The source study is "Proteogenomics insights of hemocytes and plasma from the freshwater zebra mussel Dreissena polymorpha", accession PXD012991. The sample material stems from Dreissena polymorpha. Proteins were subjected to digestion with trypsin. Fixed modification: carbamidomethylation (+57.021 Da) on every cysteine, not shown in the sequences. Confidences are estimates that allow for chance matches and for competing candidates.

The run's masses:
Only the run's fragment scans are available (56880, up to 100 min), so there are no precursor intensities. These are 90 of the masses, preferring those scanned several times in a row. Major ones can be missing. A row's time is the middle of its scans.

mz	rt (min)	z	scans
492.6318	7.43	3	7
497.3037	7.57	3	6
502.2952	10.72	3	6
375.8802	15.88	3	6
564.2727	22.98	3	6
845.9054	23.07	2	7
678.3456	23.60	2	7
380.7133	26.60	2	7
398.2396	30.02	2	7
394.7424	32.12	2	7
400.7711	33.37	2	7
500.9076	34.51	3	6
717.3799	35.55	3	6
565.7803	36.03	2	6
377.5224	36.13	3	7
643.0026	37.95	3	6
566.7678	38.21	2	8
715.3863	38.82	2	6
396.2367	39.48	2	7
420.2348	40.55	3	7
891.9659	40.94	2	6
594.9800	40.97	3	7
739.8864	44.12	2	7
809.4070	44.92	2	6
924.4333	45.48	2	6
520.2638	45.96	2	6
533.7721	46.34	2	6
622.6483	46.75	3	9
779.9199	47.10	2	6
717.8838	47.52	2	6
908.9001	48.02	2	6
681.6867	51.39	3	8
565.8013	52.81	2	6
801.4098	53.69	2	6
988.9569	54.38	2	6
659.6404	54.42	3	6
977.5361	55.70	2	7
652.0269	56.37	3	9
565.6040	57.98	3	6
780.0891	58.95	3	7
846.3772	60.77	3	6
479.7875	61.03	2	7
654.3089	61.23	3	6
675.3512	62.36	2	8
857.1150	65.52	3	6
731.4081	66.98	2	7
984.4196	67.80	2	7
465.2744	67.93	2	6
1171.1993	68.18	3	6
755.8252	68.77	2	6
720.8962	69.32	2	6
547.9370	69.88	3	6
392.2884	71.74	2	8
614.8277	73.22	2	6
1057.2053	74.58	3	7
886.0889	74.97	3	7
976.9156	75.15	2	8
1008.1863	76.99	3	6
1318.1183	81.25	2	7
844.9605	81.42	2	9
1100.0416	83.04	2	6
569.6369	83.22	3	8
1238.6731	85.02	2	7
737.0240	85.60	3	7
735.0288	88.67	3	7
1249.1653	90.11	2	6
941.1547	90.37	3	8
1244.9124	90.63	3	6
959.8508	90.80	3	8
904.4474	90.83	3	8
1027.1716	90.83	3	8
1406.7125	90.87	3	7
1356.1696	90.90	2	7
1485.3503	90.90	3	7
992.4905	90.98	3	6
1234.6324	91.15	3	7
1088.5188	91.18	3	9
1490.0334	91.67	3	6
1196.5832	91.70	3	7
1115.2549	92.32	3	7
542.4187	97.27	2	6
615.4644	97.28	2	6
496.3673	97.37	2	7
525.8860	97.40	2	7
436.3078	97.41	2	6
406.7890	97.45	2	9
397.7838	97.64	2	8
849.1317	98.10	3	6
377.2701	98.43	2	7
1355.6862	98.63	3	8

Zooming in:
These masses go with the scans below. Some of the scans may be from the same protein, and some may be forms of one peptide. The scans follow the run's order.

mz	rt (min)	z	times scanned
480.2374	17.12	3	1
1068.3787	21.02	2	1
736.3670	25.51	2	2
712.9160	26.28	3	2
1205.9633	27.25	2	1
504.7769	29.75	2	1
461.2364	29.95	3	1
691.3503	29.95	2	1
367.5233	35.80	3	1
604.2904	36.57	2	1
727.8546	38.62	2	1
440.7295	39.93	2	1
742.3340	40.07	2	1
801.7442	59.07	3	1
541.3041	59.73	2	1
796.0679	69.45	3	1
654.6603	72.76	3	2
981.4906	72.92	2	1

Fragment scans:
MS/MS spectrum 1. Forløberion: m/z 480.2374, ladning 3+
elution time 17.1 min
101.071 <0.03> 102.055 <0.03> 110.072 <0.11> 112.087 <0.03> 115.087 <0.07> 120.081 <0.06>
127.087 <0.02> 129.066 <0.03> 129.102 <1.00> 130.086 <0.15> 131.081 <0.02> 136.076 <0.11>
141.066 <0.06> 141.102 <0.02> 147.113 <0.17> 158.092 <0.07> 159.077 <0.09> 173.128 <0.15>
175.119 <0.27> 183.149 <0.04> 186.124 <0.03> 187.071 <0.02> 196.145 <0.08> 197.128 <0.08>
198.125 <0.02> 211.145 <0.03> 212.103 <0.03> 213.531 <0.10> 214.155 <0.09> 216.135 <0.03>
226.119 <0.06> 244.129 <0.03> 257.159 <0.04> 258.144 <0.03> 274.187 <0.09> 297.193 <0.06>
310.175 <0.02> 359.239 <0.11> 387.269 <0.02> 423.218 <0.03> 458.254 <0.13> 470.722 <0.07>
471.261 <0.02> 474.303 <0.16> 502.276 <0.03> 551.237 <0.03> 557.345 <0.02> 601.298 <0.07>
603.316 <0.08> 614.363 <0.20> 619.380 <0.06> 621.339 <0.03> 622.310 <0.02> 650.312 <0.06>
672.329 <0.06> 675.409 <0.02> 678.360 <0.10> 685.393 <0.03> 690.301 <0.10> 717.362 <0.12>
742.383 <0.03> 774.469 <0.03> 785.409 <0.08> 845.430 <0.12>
Proposed peptide: SKSASNDAGM[Oxidation]SIVR
Probability correct: 98%
Protein: Alpha-macroglobulin receptor-binding domain-containing protein (DPMN_187016, A0A9D4DN83)
Matched peaks: 112.087 = immonium R-NH3 | 158.092 = y1-NH3 | 175.119 = y1 | 198.125 = b2-H2O | 216.135 = b2 | 257.159 = y2-NH3 | 274.187 = y2 | 387.269 = y3 | 474.303 = y4 | 614.363 = y6-CH4SO | 621.339 = y5 | 678.360 = y6 | 690.301 = b7

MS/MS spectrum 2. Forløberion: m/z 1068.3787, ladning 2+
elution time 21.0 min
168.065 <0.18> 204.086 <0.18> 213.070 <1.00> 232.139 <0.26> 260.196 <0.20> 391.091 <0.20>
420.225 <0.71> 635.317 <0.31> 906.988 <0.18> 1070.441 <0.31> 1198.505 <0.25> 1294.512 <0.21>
Proposed peptide: CDDGSDQCQCM[Oxidation]QSQCIK
Probability correct: 90%
Protein: Alpha-macroglobulin receptor-binding domain-containing protein (DPMN_187016, A0A9D4DN83)
Matched peaks: 260.196 = y2 | 391.091 = b3 | 420.225 = y3 | 635.317 = y5 | 1070.441 = y8 | 1198.505 = y9

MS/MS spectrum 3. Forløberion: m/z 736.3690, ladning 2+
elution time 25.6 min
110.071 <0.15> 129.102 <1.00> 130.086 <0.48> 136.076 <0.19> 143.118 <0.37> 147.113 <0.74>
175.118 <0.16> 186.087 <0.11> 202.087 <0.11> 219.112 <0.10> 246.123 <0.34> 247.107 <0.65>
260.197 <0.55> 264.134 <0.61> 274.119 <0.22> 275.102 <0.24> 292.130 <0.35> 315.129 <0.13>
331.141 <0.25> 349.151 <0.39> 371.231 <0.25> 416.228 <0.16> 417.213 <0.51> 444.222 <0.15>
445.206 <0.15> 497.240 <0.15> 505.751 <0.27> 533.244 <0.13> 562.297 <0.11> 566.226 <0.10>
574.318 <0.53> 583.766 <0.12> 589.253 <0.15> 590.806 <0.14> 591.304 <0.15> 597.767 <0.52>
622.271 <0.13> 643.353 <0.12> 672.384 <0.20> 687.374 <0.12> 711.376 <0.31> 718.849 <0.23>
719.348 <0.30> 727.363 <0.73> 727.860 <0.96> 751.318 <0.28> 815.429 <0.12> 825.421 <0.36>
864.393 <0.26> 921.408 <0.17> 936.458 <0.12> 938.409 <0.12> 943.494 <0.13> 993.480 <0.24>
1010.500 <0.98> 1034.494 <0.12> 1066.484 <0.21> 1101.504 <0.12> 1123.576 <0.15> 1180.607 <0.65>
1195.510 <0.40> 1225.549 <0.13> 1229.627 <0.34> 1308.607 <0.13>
Proposed peptide: QYGIGQNHGQEIK
Probability correct: 99%
Protein: Alpha-macroglobulin receptor-binding domain-containing protein (DPMN_187016, A0A9D4DN83)
Matched peaks: 110.071 = immonium H | 129.102 = y1-H2O | 130.086 = y1-NH3 | 136.076 = immonium Y | 147.113 = y1 | 186.087 = GQ internal | 260.197 = y2 | 264.134 = a2 | 274.119 = b2-H2O | 275.102 = b2-NH3 | 292.130 = b2 | 315.129 = GQE internal | 331.141 = b3-H2O | 349.151 = b3 | 371.231 = y3-H2O | 444.222 = b4-H2O | 445.206 = b4-NH3 | 497.240 = y9-NH3^2 | 505.751 = y9^2 | 533.244 = b10-H2O^2 | 562.297 = y10^2 | 574.318 = y5 | 590.806 = y11^2 | 591.304 = y11^2 iso1 | 597.767 = b11-H2O^2 | 711.376 = y6 | 727.363 = p-H2O^2 | 727.860 = p-NH3^2 | 825.421 = y7 | 936.458 = y8-NH3 | 938.409 = b9-NH3 | 993.480 = y9-NH3 | 1010.500 = y9 | 1123.576 = y10 | 1180.607 = y11 | 1195.510 = b11-NH3

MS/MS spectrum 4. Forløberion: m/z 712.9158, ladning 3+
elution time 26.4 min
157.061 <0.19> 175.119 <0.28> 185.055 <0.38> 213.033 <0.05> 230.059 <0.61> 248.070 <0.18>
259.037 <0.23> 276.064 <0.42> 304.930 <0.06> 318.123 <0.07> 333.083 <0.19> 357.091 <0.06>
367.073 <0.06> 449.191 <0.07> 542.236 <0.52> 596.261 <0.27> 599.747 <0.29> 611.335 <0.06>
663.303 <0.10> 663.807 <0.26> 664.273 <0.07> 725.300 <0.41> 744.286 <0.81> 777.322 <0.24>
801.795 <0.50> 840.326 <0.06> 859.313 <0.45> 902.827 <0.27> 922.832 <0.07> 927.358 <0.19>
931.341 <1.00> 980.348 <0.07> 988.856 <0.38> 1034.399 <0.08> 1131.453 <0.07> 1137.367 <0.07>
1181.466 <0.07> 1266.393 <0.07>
Proposed peptide: no peptide assigned

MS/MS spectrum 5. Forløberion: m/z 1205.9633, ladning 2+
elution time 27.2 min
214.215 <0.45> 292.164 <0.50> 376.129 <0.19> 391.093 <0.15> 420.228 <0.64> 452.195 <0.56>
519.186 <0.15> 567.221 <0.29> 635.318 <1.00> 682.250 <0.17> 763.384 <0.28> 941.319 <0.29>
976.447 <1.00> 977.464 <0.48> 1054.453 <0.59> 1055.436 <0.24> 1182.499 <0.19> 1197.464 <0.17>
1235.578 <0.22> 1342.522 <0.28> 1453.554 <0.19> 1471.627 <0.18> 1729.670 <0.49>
Proposed peptide: YKCDDGSDQCQCMQSQCIK
Probability correct: 99%
Protein: Alpha-macroglobulin receptor-binding domain-containing protein (DPMN_187016, A0A9D4DN83)
Matched peaks: 292.164 = b2 | 376.129 = SQC internal | 391.093 = CDD internal | 420.228 = y3 | 452.195 = b3 | 519.186 = KCDD internal | 567.221 = b4 | 635.318 = y5 | 682.250 = b5 | 763.384 = y6 | 941.319 = b8 | 1054.453 = y8 | 1182.499 = y9 | 1197.464 = p-NH3^2 | 1342.522 = y10 | 1453.554 = y11-NH3 | 1729.670 = y14

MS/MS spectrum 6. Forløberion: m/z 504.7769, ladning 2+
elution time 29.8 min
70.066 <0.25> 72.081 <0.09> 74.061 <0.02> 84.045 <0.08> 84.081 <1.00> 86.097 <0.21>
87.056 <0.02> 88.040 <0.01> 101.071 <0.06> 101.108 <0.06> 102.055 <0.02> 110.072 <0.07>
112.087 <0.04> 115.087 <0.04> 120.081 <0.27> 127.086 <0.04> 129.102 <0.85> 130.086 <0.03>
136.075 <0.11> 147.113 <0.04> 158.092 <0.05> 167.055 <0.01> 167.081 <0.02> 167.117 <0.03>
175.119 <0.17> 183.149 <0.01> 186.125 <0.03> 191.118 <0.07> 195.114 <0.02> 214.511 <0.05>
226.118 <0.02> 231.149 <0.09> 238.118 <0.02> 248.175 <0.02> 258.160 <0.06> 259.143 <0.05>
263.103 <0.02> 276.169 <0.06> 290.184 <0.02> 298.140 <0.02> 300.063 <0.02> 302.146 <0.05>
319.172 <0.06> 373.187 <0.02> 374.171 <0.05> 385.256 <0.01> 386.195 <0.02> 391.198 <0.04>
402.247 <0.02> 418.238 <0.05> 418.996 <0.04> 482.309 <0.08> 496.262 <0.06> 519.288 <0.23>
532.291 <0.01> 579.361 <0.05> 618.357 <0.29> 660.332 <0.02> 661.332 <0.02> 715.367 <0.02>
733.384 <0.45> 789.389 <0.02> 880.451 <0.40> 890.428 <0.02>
Proposed peptide: KFDVTVSGR
Probability correct: 99%
Protein: Alpha-macroglobulin receptor-binding domain-containing protein (DPMN_187016, A0A9D4DN83)
Matched peaks: 72.081 = immonium V | 74.061 = immonium T | 84.081 = immonium K-NH3 | 88.040 = immonium D | 101.108 = a1 | 112.087 = immonium R-NH3 | 120.081 = immonium F | 158.092 = y1-NH3 | 175.119 = y1 | 248.175 = a2 | 258.160 = b2-H2O | 259.143 = b2-NH3 | 263.103 = FD internal | 276.169 = b2 | 302.146 = y3-NH3 | 319.172 = y3 | 373.187 = b3-H2O | 374.171 = b3-NH3 | 391.198 = b3 | 418.238 = y4 | 496.262 = p-NH3^2 | 519.288 = y5 | 618.357 = y6 | 715.367 = y7-H2O | 733.384 = y7 | 880.451 = y8

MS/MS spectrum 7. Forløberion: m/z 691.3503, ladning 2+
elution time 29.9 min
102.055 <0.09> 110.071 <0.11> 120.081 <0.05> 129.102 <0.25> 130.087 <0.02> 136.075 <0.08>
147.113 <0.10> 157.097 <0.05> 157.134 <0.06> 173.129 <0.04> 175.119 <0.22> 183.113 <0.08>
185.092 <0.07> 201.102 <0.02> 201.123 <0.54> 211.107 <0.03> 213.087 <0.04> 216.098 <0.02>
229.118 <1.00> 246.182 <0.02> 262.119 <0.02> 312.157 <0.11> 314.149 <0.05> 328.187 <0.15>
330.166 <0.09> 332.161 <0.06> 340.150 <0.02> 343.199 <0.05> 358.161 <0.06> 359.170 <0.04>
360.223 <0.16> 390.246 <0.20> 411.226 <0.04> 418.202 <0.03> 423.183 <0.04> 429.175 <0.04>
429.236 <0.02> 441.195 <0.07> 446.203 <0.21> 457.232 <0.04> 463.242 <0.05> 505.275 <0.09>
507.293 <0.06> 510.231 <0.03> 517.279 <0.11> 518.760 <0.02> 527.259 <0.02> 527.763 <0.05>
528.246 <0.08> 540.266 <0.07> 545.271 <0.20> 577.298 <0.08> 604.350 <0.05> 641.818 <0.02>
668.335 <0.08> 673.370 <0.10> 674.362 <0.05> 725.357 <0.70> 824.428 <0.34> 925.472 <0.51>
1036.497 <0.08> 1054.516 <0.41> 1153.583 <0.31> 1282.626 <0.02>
Proposed peptide: VEVETVGYDSKR
Probability correct: 99%
Protein: Alpha-macroglobulin receptor-binding domain-containing protein (DPMN_187016, A0A9D4DN83)
Matched peaks: 102.055 = immonium E | 129.102 = VG-CO internal | 136.075 = immonium Y | 157.097 = VG internal | 175.119 = y1 | 201.123 = a2 | 211.107 = b2-H2O | 229.118 = b2 | 312.157 = VET-H2O internal | 328.187 = b3 | 330.166 = VET internal | 340.150 = EVE-H2O internal | 358.161 = EVE internal | 390.246 = y3 | 429.236 = a4 | 457.232 = b4 | 463.242 = y8^2 | 505.275 = y4 | 518.760 = y9-H2O^2 | 527.763 = y9^2 | 540.266 = b5-H2O | 577.298 = y10^2 | 641.818 = y11^2 | 668.335 = y5 | 725.357 = y6 | 824.428 = y7 | 925.472 = y8 | 1036.497 = y9-H2O | 1054.516 = y9 | 1153.583 = y10 | 1282.626 = y11

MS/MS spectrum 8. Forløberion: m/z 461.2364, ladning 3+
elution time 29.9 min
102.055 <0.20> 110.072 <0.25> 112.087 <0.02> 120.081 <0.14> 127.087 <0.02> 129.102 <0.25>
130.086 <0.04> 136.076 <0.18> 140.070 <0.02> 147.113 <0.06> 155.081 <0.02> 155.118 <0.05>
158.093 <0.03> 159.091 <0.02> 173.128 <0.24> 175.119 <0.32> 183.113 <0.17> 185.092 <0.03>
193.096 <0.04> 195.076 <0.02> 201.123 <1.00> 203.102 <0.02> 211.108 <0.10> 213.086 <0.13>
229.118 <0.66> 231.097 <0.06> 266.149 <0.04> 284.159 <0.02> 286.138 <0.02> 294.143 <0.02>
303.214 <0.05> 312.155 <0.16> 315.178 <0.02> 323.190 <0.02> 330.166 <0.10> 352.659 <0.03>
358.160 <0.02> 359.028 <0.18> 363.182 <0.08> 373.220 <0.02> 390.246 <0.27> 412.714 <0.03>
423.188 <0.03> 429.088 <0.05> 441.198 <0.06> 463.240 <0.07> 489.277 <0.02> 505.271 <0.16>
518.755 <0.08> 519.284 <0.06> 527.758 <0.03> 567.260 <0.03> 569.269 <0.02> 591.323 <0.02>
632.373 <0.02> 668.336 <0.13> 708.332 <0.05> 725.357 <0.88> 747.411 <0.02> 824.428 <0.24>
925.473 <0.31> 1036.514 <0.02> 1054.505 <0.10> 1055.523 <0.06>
Same neutral mass as scan 7, in a different charge state and at about the same time. Shared peaks include scan 7's y4, y5, y6, y7, y8, y8^2, y9 and y9^2.
Proposed peptide: VEVETVGYDSKR
Probability correct: 99%
Protein: Alpha-macroglobulin receptor-binding domain-containing protein (DPMN_187016, A0A9D4DN83)
Matched peaks: 102.055 = immonium E | 112.087 = immonium R-NH3 | 136.076 = immonium Y | 158.093 = y1-NH3 | 175.119 = y1 | 201.123 = a2 | 203.102 = ET-CO internal | 211.108 = b2-H2O | 213.086 = ET-H2O internal | 229.118 = b2 | 231.097 = ET internal | 303.214 = y2 | 312.155 = VET-H2O internal | 330.166 = VET internal | 358.160 = EVE internal | 363.182 = y6^2 | 373.220 = y3-NH3 | 390.246 = y3 | 412.714 = y7^2 | 463.240 = y8^2 | 505.271 = y4 | 518.755 = y9-H2O^2 | 527.758 = y9^2 | 668.336 = y5 | 708.332 = y6-NH3 | 725.357 = y6 | 824.428 = y7 | 925.473 = y8 | 1036.514 = y9-H2O | 1054.505 = y9

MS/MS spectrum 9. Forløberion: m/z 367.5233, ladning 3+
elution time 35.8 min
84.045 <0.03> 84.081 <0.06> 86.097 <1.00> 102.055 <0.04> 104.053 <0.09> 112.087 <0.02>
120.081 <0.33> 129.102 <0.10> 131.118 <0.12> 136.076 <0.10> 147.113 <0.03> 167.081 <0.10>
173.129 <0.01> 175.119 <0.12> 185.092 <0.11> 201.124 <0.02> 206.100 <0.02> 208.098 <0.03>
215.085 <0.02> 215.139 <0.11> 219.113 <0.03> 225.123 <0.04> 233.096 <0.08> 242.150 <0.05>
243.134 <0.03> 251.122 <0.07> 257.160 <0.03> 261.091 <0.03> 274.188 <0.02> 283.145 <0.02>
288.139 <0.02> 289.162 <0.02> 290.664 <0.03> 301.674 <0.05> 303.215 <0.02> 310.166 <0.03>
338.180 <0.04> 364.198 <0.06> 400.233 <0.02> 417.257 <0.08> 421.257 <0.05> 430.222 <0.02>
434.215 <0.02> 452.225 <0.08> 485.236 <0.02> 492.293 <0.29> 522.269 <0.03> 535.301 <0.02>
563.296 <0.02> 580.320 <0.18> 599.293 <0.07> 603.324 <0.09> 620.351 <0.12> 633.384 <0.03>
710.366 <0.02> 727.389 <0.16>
Proposed peptide: IEMFYNRK
Probability correct: 99%
Protein: Alpha-macroglobulin receptor-binding domain-containing protein (DPMN_187016, A0A9D4DN83)
Matched peaks: 84.045 = immonium E-H2O | 84.081 = immonium K-NH3 | 86.097 = immonium L/I | 102.055 = immonium E | 104.053 = immonium M | 112.087 = immonium R-NH3 | 120.081 = immonium F | 129.102 = y1-H2O | 136.076 = immonium Y | 147.113 = y1 | 215.139 = a2 | 225.123 = b2-H2O | 233.096 = EM-CO internal | 243.134 = b2 | 261.091 = EM internal | 290.664 = y4^2 | 303.215 = y2 | 364.198 = y5^2 | 400.233 = y3-NH3 | 417.257 = y3 | 434.215 = YNR internal | 485.236 = y7-H2O^2 | 563.296 = y4-NH3 | 580.320 = y4 | 710.366 = y5-NH3 | 727.389 = y5

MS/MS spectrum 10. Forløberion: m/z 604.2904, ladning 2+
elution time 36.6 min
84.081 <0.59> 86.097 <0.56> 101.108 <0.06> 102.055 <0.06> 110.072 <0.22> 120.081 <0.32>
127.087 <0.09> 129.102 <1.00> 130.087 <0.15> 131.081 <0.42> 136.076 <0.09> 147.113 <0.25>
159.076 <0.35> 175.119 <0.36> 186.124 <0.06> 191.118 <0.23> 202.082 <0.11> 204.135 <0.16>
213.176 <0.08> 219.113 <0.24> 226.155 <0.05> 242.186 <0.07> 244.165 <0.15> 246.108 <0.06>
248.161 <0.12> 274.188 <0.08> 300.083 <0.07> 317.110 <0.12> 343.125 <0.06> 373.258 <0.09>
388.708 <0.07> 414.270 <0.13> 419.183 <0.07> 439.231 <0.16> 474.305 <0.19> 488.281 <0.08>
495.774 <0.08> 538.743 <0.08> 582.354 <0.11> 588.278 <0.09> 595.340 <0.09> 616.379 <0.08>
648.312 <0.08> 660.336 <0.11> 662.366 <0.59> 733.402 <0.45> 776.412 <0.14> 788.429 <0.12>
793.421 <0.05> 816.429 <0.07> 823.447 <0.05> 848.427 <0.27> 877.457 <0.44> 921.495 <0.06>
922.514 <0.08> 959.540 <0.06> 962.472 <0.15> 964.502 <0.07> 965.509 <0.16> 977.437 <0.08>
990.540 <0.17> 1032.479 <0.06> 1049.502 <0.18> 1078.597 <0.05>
Compared with scan 1, this peptide measures about 231.12 Da lighter. Shared peaks include scan 1's y1, y2 and y4.
Proposed peptide: SASNDAGMSIVR
Probability correct: 99%
Protein: Alpha-macroglobulin receptor-binding domain-containing protein (DPMN_187016, A0A9D4DN83)
Matched peaks: 86.097 = immonium L/I | 131.081 = a2 | 159.076 = b2 | 175.119 = y1 | 246.108 = b3 | 274.188 = y2 | 317.110 = SND internal | 343.125 = b4-NH3 | 474.305 = y4 | 662.366 = y6 | 733.402 = y7 | 848.427 = y8 | 962.472 = y9 | 1032.479 = y10-NH3 | 1049.502 = y10
Probable second peptide in the scan: AFITCKDVVR, 2+, precursor 604.83. Ions: 219.113 = b2 | 373.258 = y3 | 488.281 = y4 | 616.379 = y5 | 776.412 = y6 | 877.457 = y7 | 990.540 = y8

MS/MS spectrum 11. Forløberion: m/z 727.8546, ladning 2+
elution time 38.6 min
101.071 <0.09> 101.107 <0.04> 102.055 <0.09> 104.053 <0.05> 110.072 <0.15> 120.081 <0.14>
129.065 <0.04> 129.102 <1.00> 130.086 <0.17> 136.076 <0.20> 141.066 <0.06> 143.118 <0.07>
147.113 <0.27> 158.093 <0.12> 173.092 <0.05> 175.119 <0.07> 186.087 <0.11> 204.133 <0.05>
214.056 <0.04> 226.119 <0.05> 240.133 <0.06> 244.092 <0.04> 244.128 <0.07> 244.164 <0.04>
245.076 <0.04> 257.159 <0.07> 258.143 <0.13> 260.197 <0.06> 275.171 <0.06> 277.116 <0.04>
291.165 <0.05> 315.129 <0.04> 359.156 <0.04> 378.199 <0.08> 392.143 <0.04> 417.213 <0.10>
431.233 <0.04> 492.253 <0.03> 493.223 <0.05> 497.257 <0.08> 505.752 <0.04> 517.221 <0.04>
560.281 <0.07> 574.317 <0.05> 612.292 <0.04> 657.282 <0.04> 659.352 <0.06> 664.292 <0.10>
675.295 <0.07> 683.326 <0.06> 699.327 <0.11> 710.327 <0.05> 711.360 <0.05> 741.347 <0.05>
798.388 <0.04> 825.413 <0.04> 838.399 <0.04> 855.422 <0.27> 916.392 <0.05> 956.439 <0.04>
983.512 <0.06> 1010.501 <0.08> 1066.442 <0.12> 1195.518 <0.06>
Against scan 3, this peptide measures about 17.03 Da lighter. Shared peaks include that scan's y1, y2, y5, y7, y9 and y9^2.
Proposed peptide: [Gln->pyro-Glu]-QYGIGQNHGQEIK
Probability correct: 90%
Protein: Alpha-macroglobulin receptor-binding domain-containing protein (DPMN_187016, A0A9D4DN83)
Matched peaks: 101.071 = immonium Q | 101.107 = immonium K | 102.055 = immonium E | 110.072 = immonium H | 129.102 = y1-H2O | 130.086 = y1-NH3 | 136.076 = immonium Y | 147.113 = y1 | 260.197 = y2 | 505.752 = y9^2 | 574.317 = y5 | 825.413 = y7 | 1010.501 = y9 | 1195.518 = b11

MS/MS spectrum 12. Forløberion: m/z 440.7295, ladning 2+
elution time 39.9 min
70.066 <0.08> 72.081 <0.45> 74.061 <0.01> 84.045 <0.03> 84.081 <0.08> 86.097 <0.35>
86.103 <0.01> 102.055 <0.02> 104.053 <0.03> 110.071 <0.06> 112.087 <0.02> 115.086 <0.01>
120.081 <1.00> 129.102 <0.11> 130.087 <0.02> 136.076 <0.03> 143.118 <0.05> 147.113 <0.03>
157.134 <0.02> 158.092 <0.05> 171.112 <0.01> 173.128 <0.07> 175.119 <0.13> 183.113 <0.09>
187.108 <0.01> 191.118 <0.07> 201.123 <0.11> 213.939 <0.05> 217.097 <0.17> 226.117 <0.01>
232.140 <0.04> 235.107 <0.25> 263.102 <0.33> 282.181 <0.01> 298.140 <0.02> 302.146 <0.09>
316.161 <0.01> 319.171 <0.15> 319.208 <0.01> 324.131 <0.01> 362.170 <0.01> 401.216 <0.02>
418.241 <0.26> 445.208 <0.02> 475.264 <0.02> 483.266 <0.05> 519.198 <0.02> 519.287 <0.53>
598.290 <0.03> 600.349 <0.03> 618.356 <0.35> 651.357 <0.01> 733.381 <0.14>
Compared with scan 6, this peptide measures about 128.09 Da lighter. Shared peaks include scan 6's y1, y3, y4, y5, y6 and y7. Shifted by that mass: scan 6's b3 to 263.102 (b2 here).
Proposed peptide: FDVTVSGR
Probability correct: 99%
Protein: Alpha-macroglobulin receptor-binding domain-containing protein (DPMN_187016, A0A9D4DN83)
Matched peaks: 72.081 = immonium V | 74.061 = immonium T | 112.087 = immonium R-NH3 | 120.081 = immonium F | 158.092 = y1-NH3 | 173.128 = VT-CO internal | 175.119 = y1 | 183.113 = VT-H2O internal | 187.108 = VS internal | 201.123 = VT internal | 232.140 = y2 | 235.107 = a2 | 263.102 = b2 | 302.146 = y3-NH3 | 319.171 = y3 | 362.170 = b3 | 401.216 = y4-NH3 | 418.241 = y4 | 445.208 = b4-H2O | 519.287 = y5 | 600.349 = y6-H2O | 618.356 = y6 | 733.381 = y7

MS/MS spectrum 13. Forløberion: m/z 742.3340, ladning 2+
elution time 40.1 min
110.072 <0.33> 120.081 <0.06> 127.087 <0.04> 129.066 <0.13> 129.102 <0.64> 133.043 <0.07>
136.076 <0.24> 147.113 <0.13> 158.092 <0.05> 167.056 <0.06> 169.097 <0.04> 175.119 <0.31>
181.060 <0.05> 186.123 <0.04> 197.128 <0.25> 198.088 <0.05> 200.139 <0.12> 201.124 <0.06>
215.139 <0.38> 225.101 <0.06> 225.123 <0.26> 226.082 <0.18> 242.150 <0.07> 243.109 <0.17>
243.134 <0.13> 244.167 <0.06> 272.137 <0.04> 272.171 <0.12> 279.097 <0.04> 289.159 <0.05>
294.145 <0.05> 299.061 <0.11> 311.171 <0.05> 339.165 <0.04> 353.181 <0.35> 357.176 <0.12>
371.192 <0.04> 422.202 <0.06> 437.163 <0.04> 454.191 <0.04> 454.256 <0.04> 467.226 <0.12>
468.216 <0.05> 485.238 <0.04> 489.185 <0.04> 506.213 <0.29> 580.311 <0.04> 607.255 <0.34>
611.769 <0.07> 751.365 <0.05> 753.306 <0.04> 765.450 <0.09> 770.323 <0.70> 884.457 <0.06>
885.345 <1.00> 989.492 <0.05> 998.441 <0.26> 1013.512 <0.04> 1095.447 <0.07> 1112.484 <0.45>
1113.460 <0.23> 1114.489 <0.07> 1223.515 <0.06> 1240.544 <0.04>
Proposed peptide: ELQNIDYTGCNR selected as M+1
Probability correct: 99%
Protein: Receptor ligand binding region domain-containing protein (DPMN_023113, A0A9D4R9M2)
Matched peaks: 133.043 = immonium C(cam) | 136.076 = immonium Y | 158.092 = y1-NH3 | 175.119 = y1 | 215.139 = a2 | 225.123 = b2-H2O | 242.150 = LQ internal | 243.109 = QN internal | 243.134 = b2 | 272.137 = y2-NH3 | 279.097 = DY internal | 289.159 = y2 | 353.181 = b3-H2O | 371.192 = b3 | 437.163 = DYTG internal | 467.226 = b4-H2O | 468.216 = b4-NH3 | 485.238 = b4 | 489.185 = y4-NH3 | 506.213 = y4 | 580.311 = b5-H2O | 607.255 = y5 | 611.769 = y10-H2O^2 | 753.306 = y6-NH3 | 770.323 = y6 | 885.345 = y7 | 998.441 = y8 | 1095.447 = y9-NH3 | 1112.484 = y9 | 1223.515 = y10-NH3 | 1240.544 = y10

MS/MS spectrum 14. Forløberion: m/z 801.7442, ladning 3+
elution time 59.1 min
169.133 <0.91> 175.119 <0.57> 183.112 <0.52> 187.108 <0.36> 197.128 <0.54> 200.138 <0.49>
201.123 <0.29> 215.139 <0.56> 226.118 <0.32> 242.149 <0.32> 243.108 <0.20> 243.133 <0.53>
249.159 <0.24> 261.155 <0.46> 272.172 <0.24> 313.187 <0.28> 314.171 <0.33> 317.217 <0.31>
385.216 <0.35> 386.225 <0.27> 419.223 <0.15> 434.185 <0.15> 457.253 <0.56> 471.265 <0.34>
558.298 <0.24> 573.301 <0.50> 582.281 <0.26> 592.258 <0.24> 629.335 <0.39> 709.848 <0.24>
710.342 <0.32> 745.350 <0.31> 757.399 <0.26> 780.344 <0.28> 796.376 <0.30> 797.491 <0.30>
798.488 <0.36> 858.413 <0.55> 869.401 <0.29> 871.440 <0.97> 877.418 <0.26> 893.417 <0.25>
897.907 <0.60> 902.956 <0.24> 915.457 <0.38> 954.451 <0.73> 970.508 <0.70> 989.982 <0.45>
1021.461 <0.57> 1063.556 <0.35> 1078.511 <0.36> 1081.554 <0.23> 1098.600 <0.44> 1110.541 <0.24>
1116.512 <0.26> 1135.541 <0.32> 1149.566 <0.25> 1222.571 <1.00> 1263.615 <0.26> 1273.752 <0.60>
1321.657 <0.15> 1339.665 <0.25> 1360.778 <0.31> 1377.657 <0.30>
Proposed peptide: QVNQELFDM[Oxidation]ALKVNQASPAQR
Probability correct: 90%
Protein: Alpha-macroglobulin receptor-binding domain-containing protein (DPMN_187016, A0A9D4DN83)
Matched peaks: 175.119 = y1 | 200.138 = a2 | 471.265 = y4 | 558.298 = y5 | 629.335 = y6 | 757.399 = y7 | 871.440 = y8 | 902.956 = y16^2 | 970.508 = y9 | 1081.554 = y10-NH3 | 1098.600 = y10

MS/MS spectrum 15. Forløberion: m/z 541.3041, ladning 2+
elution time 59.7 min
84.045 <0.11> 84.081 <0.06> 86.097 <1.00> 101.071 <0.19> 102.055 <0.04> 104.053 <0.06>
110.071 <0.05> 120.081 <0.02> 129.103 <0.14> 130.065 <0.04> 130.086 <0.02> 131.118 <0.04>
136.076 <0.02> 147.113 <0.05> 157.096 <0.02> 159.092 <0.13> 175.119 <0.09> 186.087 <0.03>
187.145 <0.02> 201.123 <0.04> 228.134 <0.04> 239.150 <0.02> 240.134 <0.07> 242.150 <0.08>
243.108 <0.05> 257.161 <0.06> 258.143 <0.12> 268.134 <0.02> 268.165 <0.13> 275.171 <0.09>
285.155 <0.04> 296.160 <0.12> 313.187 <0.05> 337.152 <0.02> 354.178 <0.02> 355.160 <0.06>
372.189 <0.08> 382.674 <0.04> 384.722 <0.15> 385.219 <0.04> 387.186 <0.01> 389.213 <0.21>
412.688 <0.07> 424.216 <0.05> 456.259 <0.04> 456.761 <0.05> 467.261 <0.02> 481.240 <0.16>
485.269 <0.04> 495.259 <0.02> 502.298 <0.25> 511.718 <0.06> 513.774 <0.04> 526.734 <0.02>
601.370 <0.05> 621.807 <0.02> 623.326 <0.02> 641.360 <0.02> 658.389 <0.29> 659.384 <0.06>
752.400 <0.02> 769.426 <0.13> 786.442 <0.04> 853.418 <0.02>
Proposed peptide: [Gln->pyro-Glu]-QAIQGVLNQK
Probability correct: 99%
Protein: Alpha-macroglobulin receptor-binding domain-containing protein (DPMN_187016, A0A9D4DN83)
Matched peaks: 84.045 = a1 | 84.081 = immonium K-NH3 | 86.097 = immonium L/I | 101.071 = immonium Q | 129.103 = y1-H2O | 130.086 = y1-NH3 | 147.113 = y1 | 157.096 = GV internal | 186.087 = QG internal | 228.134 = LN internal | 242.150 = IQ internal | 243.108 = NQ internal | 257.161 = y2-H2O | 258.143 = y2-NH3 | 268.165 = a3 | 275.171 = y2 | 285.155 = QGV internal | 296.160 = b3 | 313.187 = AIQ internal | 372.189 = y3-NH3 | 385.219 = y7-NH3^2 | 389.213 = y3 | 424.216 = b4 | 481.240 = b5 | 485.269 = y4-NH3 | 502.298 = y4 | 601.370 = y5 | 641.360 = y6-NH3 | 658.389 = y6 | 769.426 = y7-NH3 | 786.442 = y7

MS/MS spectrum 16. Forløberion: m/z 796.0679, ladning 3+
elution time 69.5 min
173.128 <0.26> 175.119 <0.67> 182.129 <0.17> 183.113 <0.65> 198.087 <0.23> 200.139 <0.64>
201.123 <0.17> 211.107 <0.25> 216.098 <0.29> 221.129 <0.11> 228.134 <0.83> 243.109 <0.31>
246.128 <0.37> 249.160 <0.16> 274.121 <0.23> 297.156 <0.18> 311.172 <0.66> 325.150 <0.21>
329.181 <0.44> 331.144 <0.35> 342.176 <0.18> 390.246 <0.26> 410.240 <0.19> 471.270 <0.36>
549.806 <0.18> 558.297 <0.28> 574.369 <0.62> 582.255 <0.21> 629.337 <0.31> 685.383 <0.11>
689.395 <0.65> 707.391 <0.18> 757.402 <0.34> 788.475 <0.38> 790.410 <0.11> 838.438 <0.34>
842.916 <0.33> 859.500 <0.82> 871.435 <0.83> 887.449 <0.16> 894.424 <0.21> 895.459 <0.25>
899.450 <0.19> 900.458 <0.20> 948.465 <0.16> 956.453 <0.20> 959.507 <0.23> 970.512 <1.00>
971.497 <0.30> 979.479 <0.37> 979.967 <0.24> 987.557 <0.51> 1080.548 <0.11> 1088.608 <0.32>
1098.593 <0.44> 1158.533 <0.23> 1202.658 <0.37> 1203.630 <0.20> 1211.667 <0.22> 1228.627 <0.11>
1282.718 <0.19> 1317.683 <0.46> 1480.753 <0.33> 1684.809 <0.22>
Against scan 14, the neutral mass is about 17.03 Da lighter. Recurring here: that scan's y1, y4, y5, y6, y7, y8, y9 and y10.
Proposed peptide: [Gln->pyro-Glu]-QVNQELFDM[Oxidation]ALKVNQASPAQR
Probability correct: 99%
Protein: Alpha-macroglobulin receptor-binding domain-containing protein (DPMN_187016, A0A9D4DN83)
Matched peaks: 175.119 = y1 | 183.113 = a2 | 211.107 = b2 | 297.156 = a3 | 325.150 = b3 | 342.176 = VNQ internal | 471.270 = y4 | 549.806 = y10^2 | 558.297 = y5 | 582.255 = b5 | 629.337 = y6 | 757.402 = y7 | 871.435 = y8 | 970.512 = y9 | 1098.593 = y10 | 1211.667 = y11 | 1282.718 = y12

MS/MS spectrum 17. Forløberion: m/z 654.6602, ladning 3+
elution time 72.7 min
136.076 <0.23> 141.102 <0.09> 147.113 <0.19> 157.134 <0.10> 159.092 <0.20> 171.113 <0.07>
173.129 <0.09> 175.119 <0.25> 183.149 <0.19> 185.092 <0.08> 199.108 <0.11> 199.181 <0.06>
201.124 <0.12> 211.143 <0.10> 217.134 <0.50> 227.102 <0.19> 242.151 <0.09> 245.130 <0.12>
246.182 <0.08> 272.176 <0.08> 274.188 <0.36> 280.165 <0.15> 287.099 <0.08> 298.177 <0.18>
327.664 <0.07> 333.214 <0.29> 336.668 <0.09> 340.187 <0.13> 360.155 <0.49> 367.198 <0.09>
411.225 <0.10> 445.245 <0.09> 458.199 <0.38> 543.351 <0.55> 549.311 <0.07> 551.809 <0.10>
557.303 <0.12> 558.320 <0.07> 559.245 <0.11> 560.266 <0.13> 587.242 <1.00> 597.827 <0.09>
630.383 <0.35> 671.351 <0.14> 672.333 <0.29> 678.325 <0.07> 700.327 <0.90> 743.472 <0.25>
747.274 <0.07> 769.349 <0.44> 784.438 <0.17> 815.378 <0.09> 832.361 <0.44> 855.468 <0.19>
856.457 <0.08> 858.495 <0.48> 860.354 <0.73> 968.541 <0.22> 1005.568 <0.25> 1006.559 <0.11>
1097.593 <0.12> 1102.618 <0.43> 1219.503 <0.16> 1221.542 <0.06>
Proposed peptide: ARDDELCPFDISPISVK
Probability correct: 99%
Protein: a variant or close relative of Alpha-macroglobulin receptor-binding domain-containing protein (DPMN_187016, A0A9D4DN83)
Matched peaks: 147.113 = y1 | 173.129 = IS-CO internal | 183.149 = PI-CO internal | 185.092 = SP internal | 201.124 = IS internal | 211.143 = PI internal | 217.134 = PF-CO internal | 245.130 = PF internal | 246.182 = y2 | 272.176 = y5^2 | 280.165 = ISP-H2O internal | 298.177 = ISP internal | 333.214 = y3 | 360.155 = PFD internal | 458.199 = b4 | 543.351 = y5 | 551.809 = y10^2 | 559.245 = a5 | 587.242 = b5 | 630.383 = y6 | 672.333 = a6 | 700.327 = b6 | 743.472 = y7 | 815.378 = b14^2 | 832.361 = a7 | 858.495 = y8 | 860.354 = b7 | 1005.568 = y9 | 1102.618 = y10 | 1219.503 = b10

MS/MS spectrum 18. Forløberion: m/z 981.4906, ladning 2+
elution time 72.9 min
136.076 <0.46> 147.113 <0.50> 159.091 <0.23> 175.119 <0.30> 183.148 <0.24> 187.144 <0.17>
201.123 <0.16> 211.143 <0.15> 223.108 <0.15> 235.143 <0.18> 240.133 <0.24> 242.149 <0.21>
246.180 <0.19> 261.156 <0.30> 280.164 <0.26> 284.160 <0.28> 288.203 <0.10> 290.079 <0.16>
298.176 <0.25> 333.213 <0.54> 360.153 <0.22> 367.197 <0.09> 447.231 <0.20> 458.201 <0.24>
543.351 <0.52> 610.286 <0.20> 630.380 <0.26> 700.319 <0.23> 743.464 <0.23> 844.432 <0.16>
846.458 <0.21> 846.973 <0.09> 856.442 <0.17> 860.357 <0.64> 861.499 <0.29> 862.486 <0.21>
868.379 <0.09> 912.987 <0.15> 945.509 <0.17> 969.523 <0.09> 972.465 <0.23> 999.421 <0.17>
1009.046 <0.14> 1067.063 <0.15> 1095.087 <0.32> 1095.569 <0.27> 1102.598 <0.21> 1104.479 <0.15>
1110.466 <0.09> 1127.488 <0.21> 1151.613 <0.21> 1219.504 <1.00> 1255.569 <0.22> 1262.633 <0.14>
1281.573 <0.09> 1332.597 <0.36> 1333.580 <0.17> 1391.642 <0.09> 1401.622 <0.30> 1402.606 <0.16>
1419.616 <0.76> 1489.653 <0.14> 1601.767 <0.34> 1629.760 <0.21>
The same neutral mass as scan 17, in a different charge state and at about the same time. Shared peaks include that scan's b10, y1, y2, y3, y5, y6, y7 and y10.
Proposed peptide: ARDDELCPFDISPISVK
Probability correct: 99%
Protein: a variant or close relative of Alpha-macroglobulin receptor-binding domain-containing protein (DPMN_187016, A0A9D4DN83)
Matched peaks: 147.113 = y1 | 183.148 = PI-CO internal | 201.123 = IS internal | 211.143 = PI internal | 246.180 = y2 | 280.164 = ISP-H2O internal | 298.176 = ISP internal | 333.213 = y3 | 360.153 = PFD internal | 458.201 = b4 | 543.351 = y5 | 630.380 = y6 | 700.319 = b6 | 743.464 = y7 | 860.357 = b7 | 972.465 = p-H2O^2 | 1102.598 = y10 | 1104.479 = b9 | 1219.504 = b10 | 1262.633 = y11 | 1332.597 = b11 | 1401.622 = b12-H2O | 1402.606 = b12-NH3 | 1419.616 = b12 | 1601.767 = y14-H2O | 1629.760 = b14

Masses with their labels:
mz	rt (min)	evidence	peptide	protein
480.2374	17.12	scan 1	SKSASNDAGM[Oxidation]SIVR	Alpha-macroglobulin receptor-binding domain-containing protein (A0A9D4DN83)
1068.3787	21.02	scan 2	CDDGSDQCQCM[Oxidation]QSQCIK	Alpha-macroglobulin receptor-binding domain-containing protein (A0A9D4DN83)
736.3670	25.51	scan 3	QYGIGQNHGQEIK	Alpha-macroglobulin receptor-binding domain-containing protein (A0A9D4DN83)
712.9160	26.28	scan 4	no label	-
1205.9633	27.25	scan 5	YKCDDGSDQCQCMQSQCIK	Alpha-macroglobulin receptor-binding domain-containing protein (A0A9D4DN83)
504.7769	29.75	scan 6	KFDVTVSGR	Alpha-macroglobulin receptor-binding domain-containing protein (A0A9D4DN83)
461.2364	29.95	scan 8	VEVETVGYDSKR	Alpha-macroglobulin receptor-binding domain-containing protein (A0A9D4DN83)
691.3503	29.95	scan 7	VEVETVGYDSKR	Alpha-macroglobulin receptor-binding domain-containing protein (A0A9D4DN83)
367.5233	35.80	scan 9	IEMFYNRK	Alpha-macroglobulin receptor-binding domain-containing protein (A0A9D4DN83)
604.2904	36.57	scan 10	SASNDAGMSIVR	Alpha-macroglobulin receptor-binding domain-containing protein (A0A9D4DN83)
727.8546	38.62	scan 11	[Gln->pyro-Glu]-QYGIGQNHGQEIK	Alpha-macroglobulin receptor-binding domain-containing protein (A0A9D4DN83)
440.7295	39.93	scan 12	FDVTVSGR	Alpha-macroglobulin receptor-binding domain-containing protein (A0A9D4DN83)
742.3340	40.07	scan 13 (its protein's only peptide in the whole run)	ELQNIDYTGCNR selected as M+1	Receptor ligand binding region domain-containing protein (A0A9D4R9M2) (rests on one peptide)
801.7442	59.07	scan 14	QVNQELFDM[Oxidation]ALKVNQASPAQR	Alpha-macroglobulin receptor-binding domain-containing protein (A0A9D4DN83)
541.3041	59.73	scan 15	[Gln->pyro-Glu]-QAIQGVLNQK	Alpha-macroglobulin receptor-binding domain-containing protein (A0A9D4DN83)
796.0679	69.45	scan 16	[Gln->pyro-Glu]-QVNQELFDM[Oxidation]ALKVNQASPAQR	Alpha-macroglobulin receptor-binding domain-containing protein (A0A9D4DN83)
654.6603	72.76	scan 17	ARDDELCPFDISPISVK	a variant or close relative of Alpha-macroglobulin receptor-binding domain-containing protein (A0A9D4DN83)
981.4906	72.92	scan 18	ARDDELCPFDISPISVK	a variant or close relative of Alpha-macroglobulin receptor-binding domain-containing protein (A0A9D4DN83)

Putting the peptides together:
- Scans 1, 2, 3, 5, 6, 7, 8, 9, 10, 11, 12, 14, 15, 16, 17 and 18: 12 peptides of Alpha-macroglobulin receptor-binding domain-containing protein (DPMN_187016, A0A9D4DN83) or of its close relatives.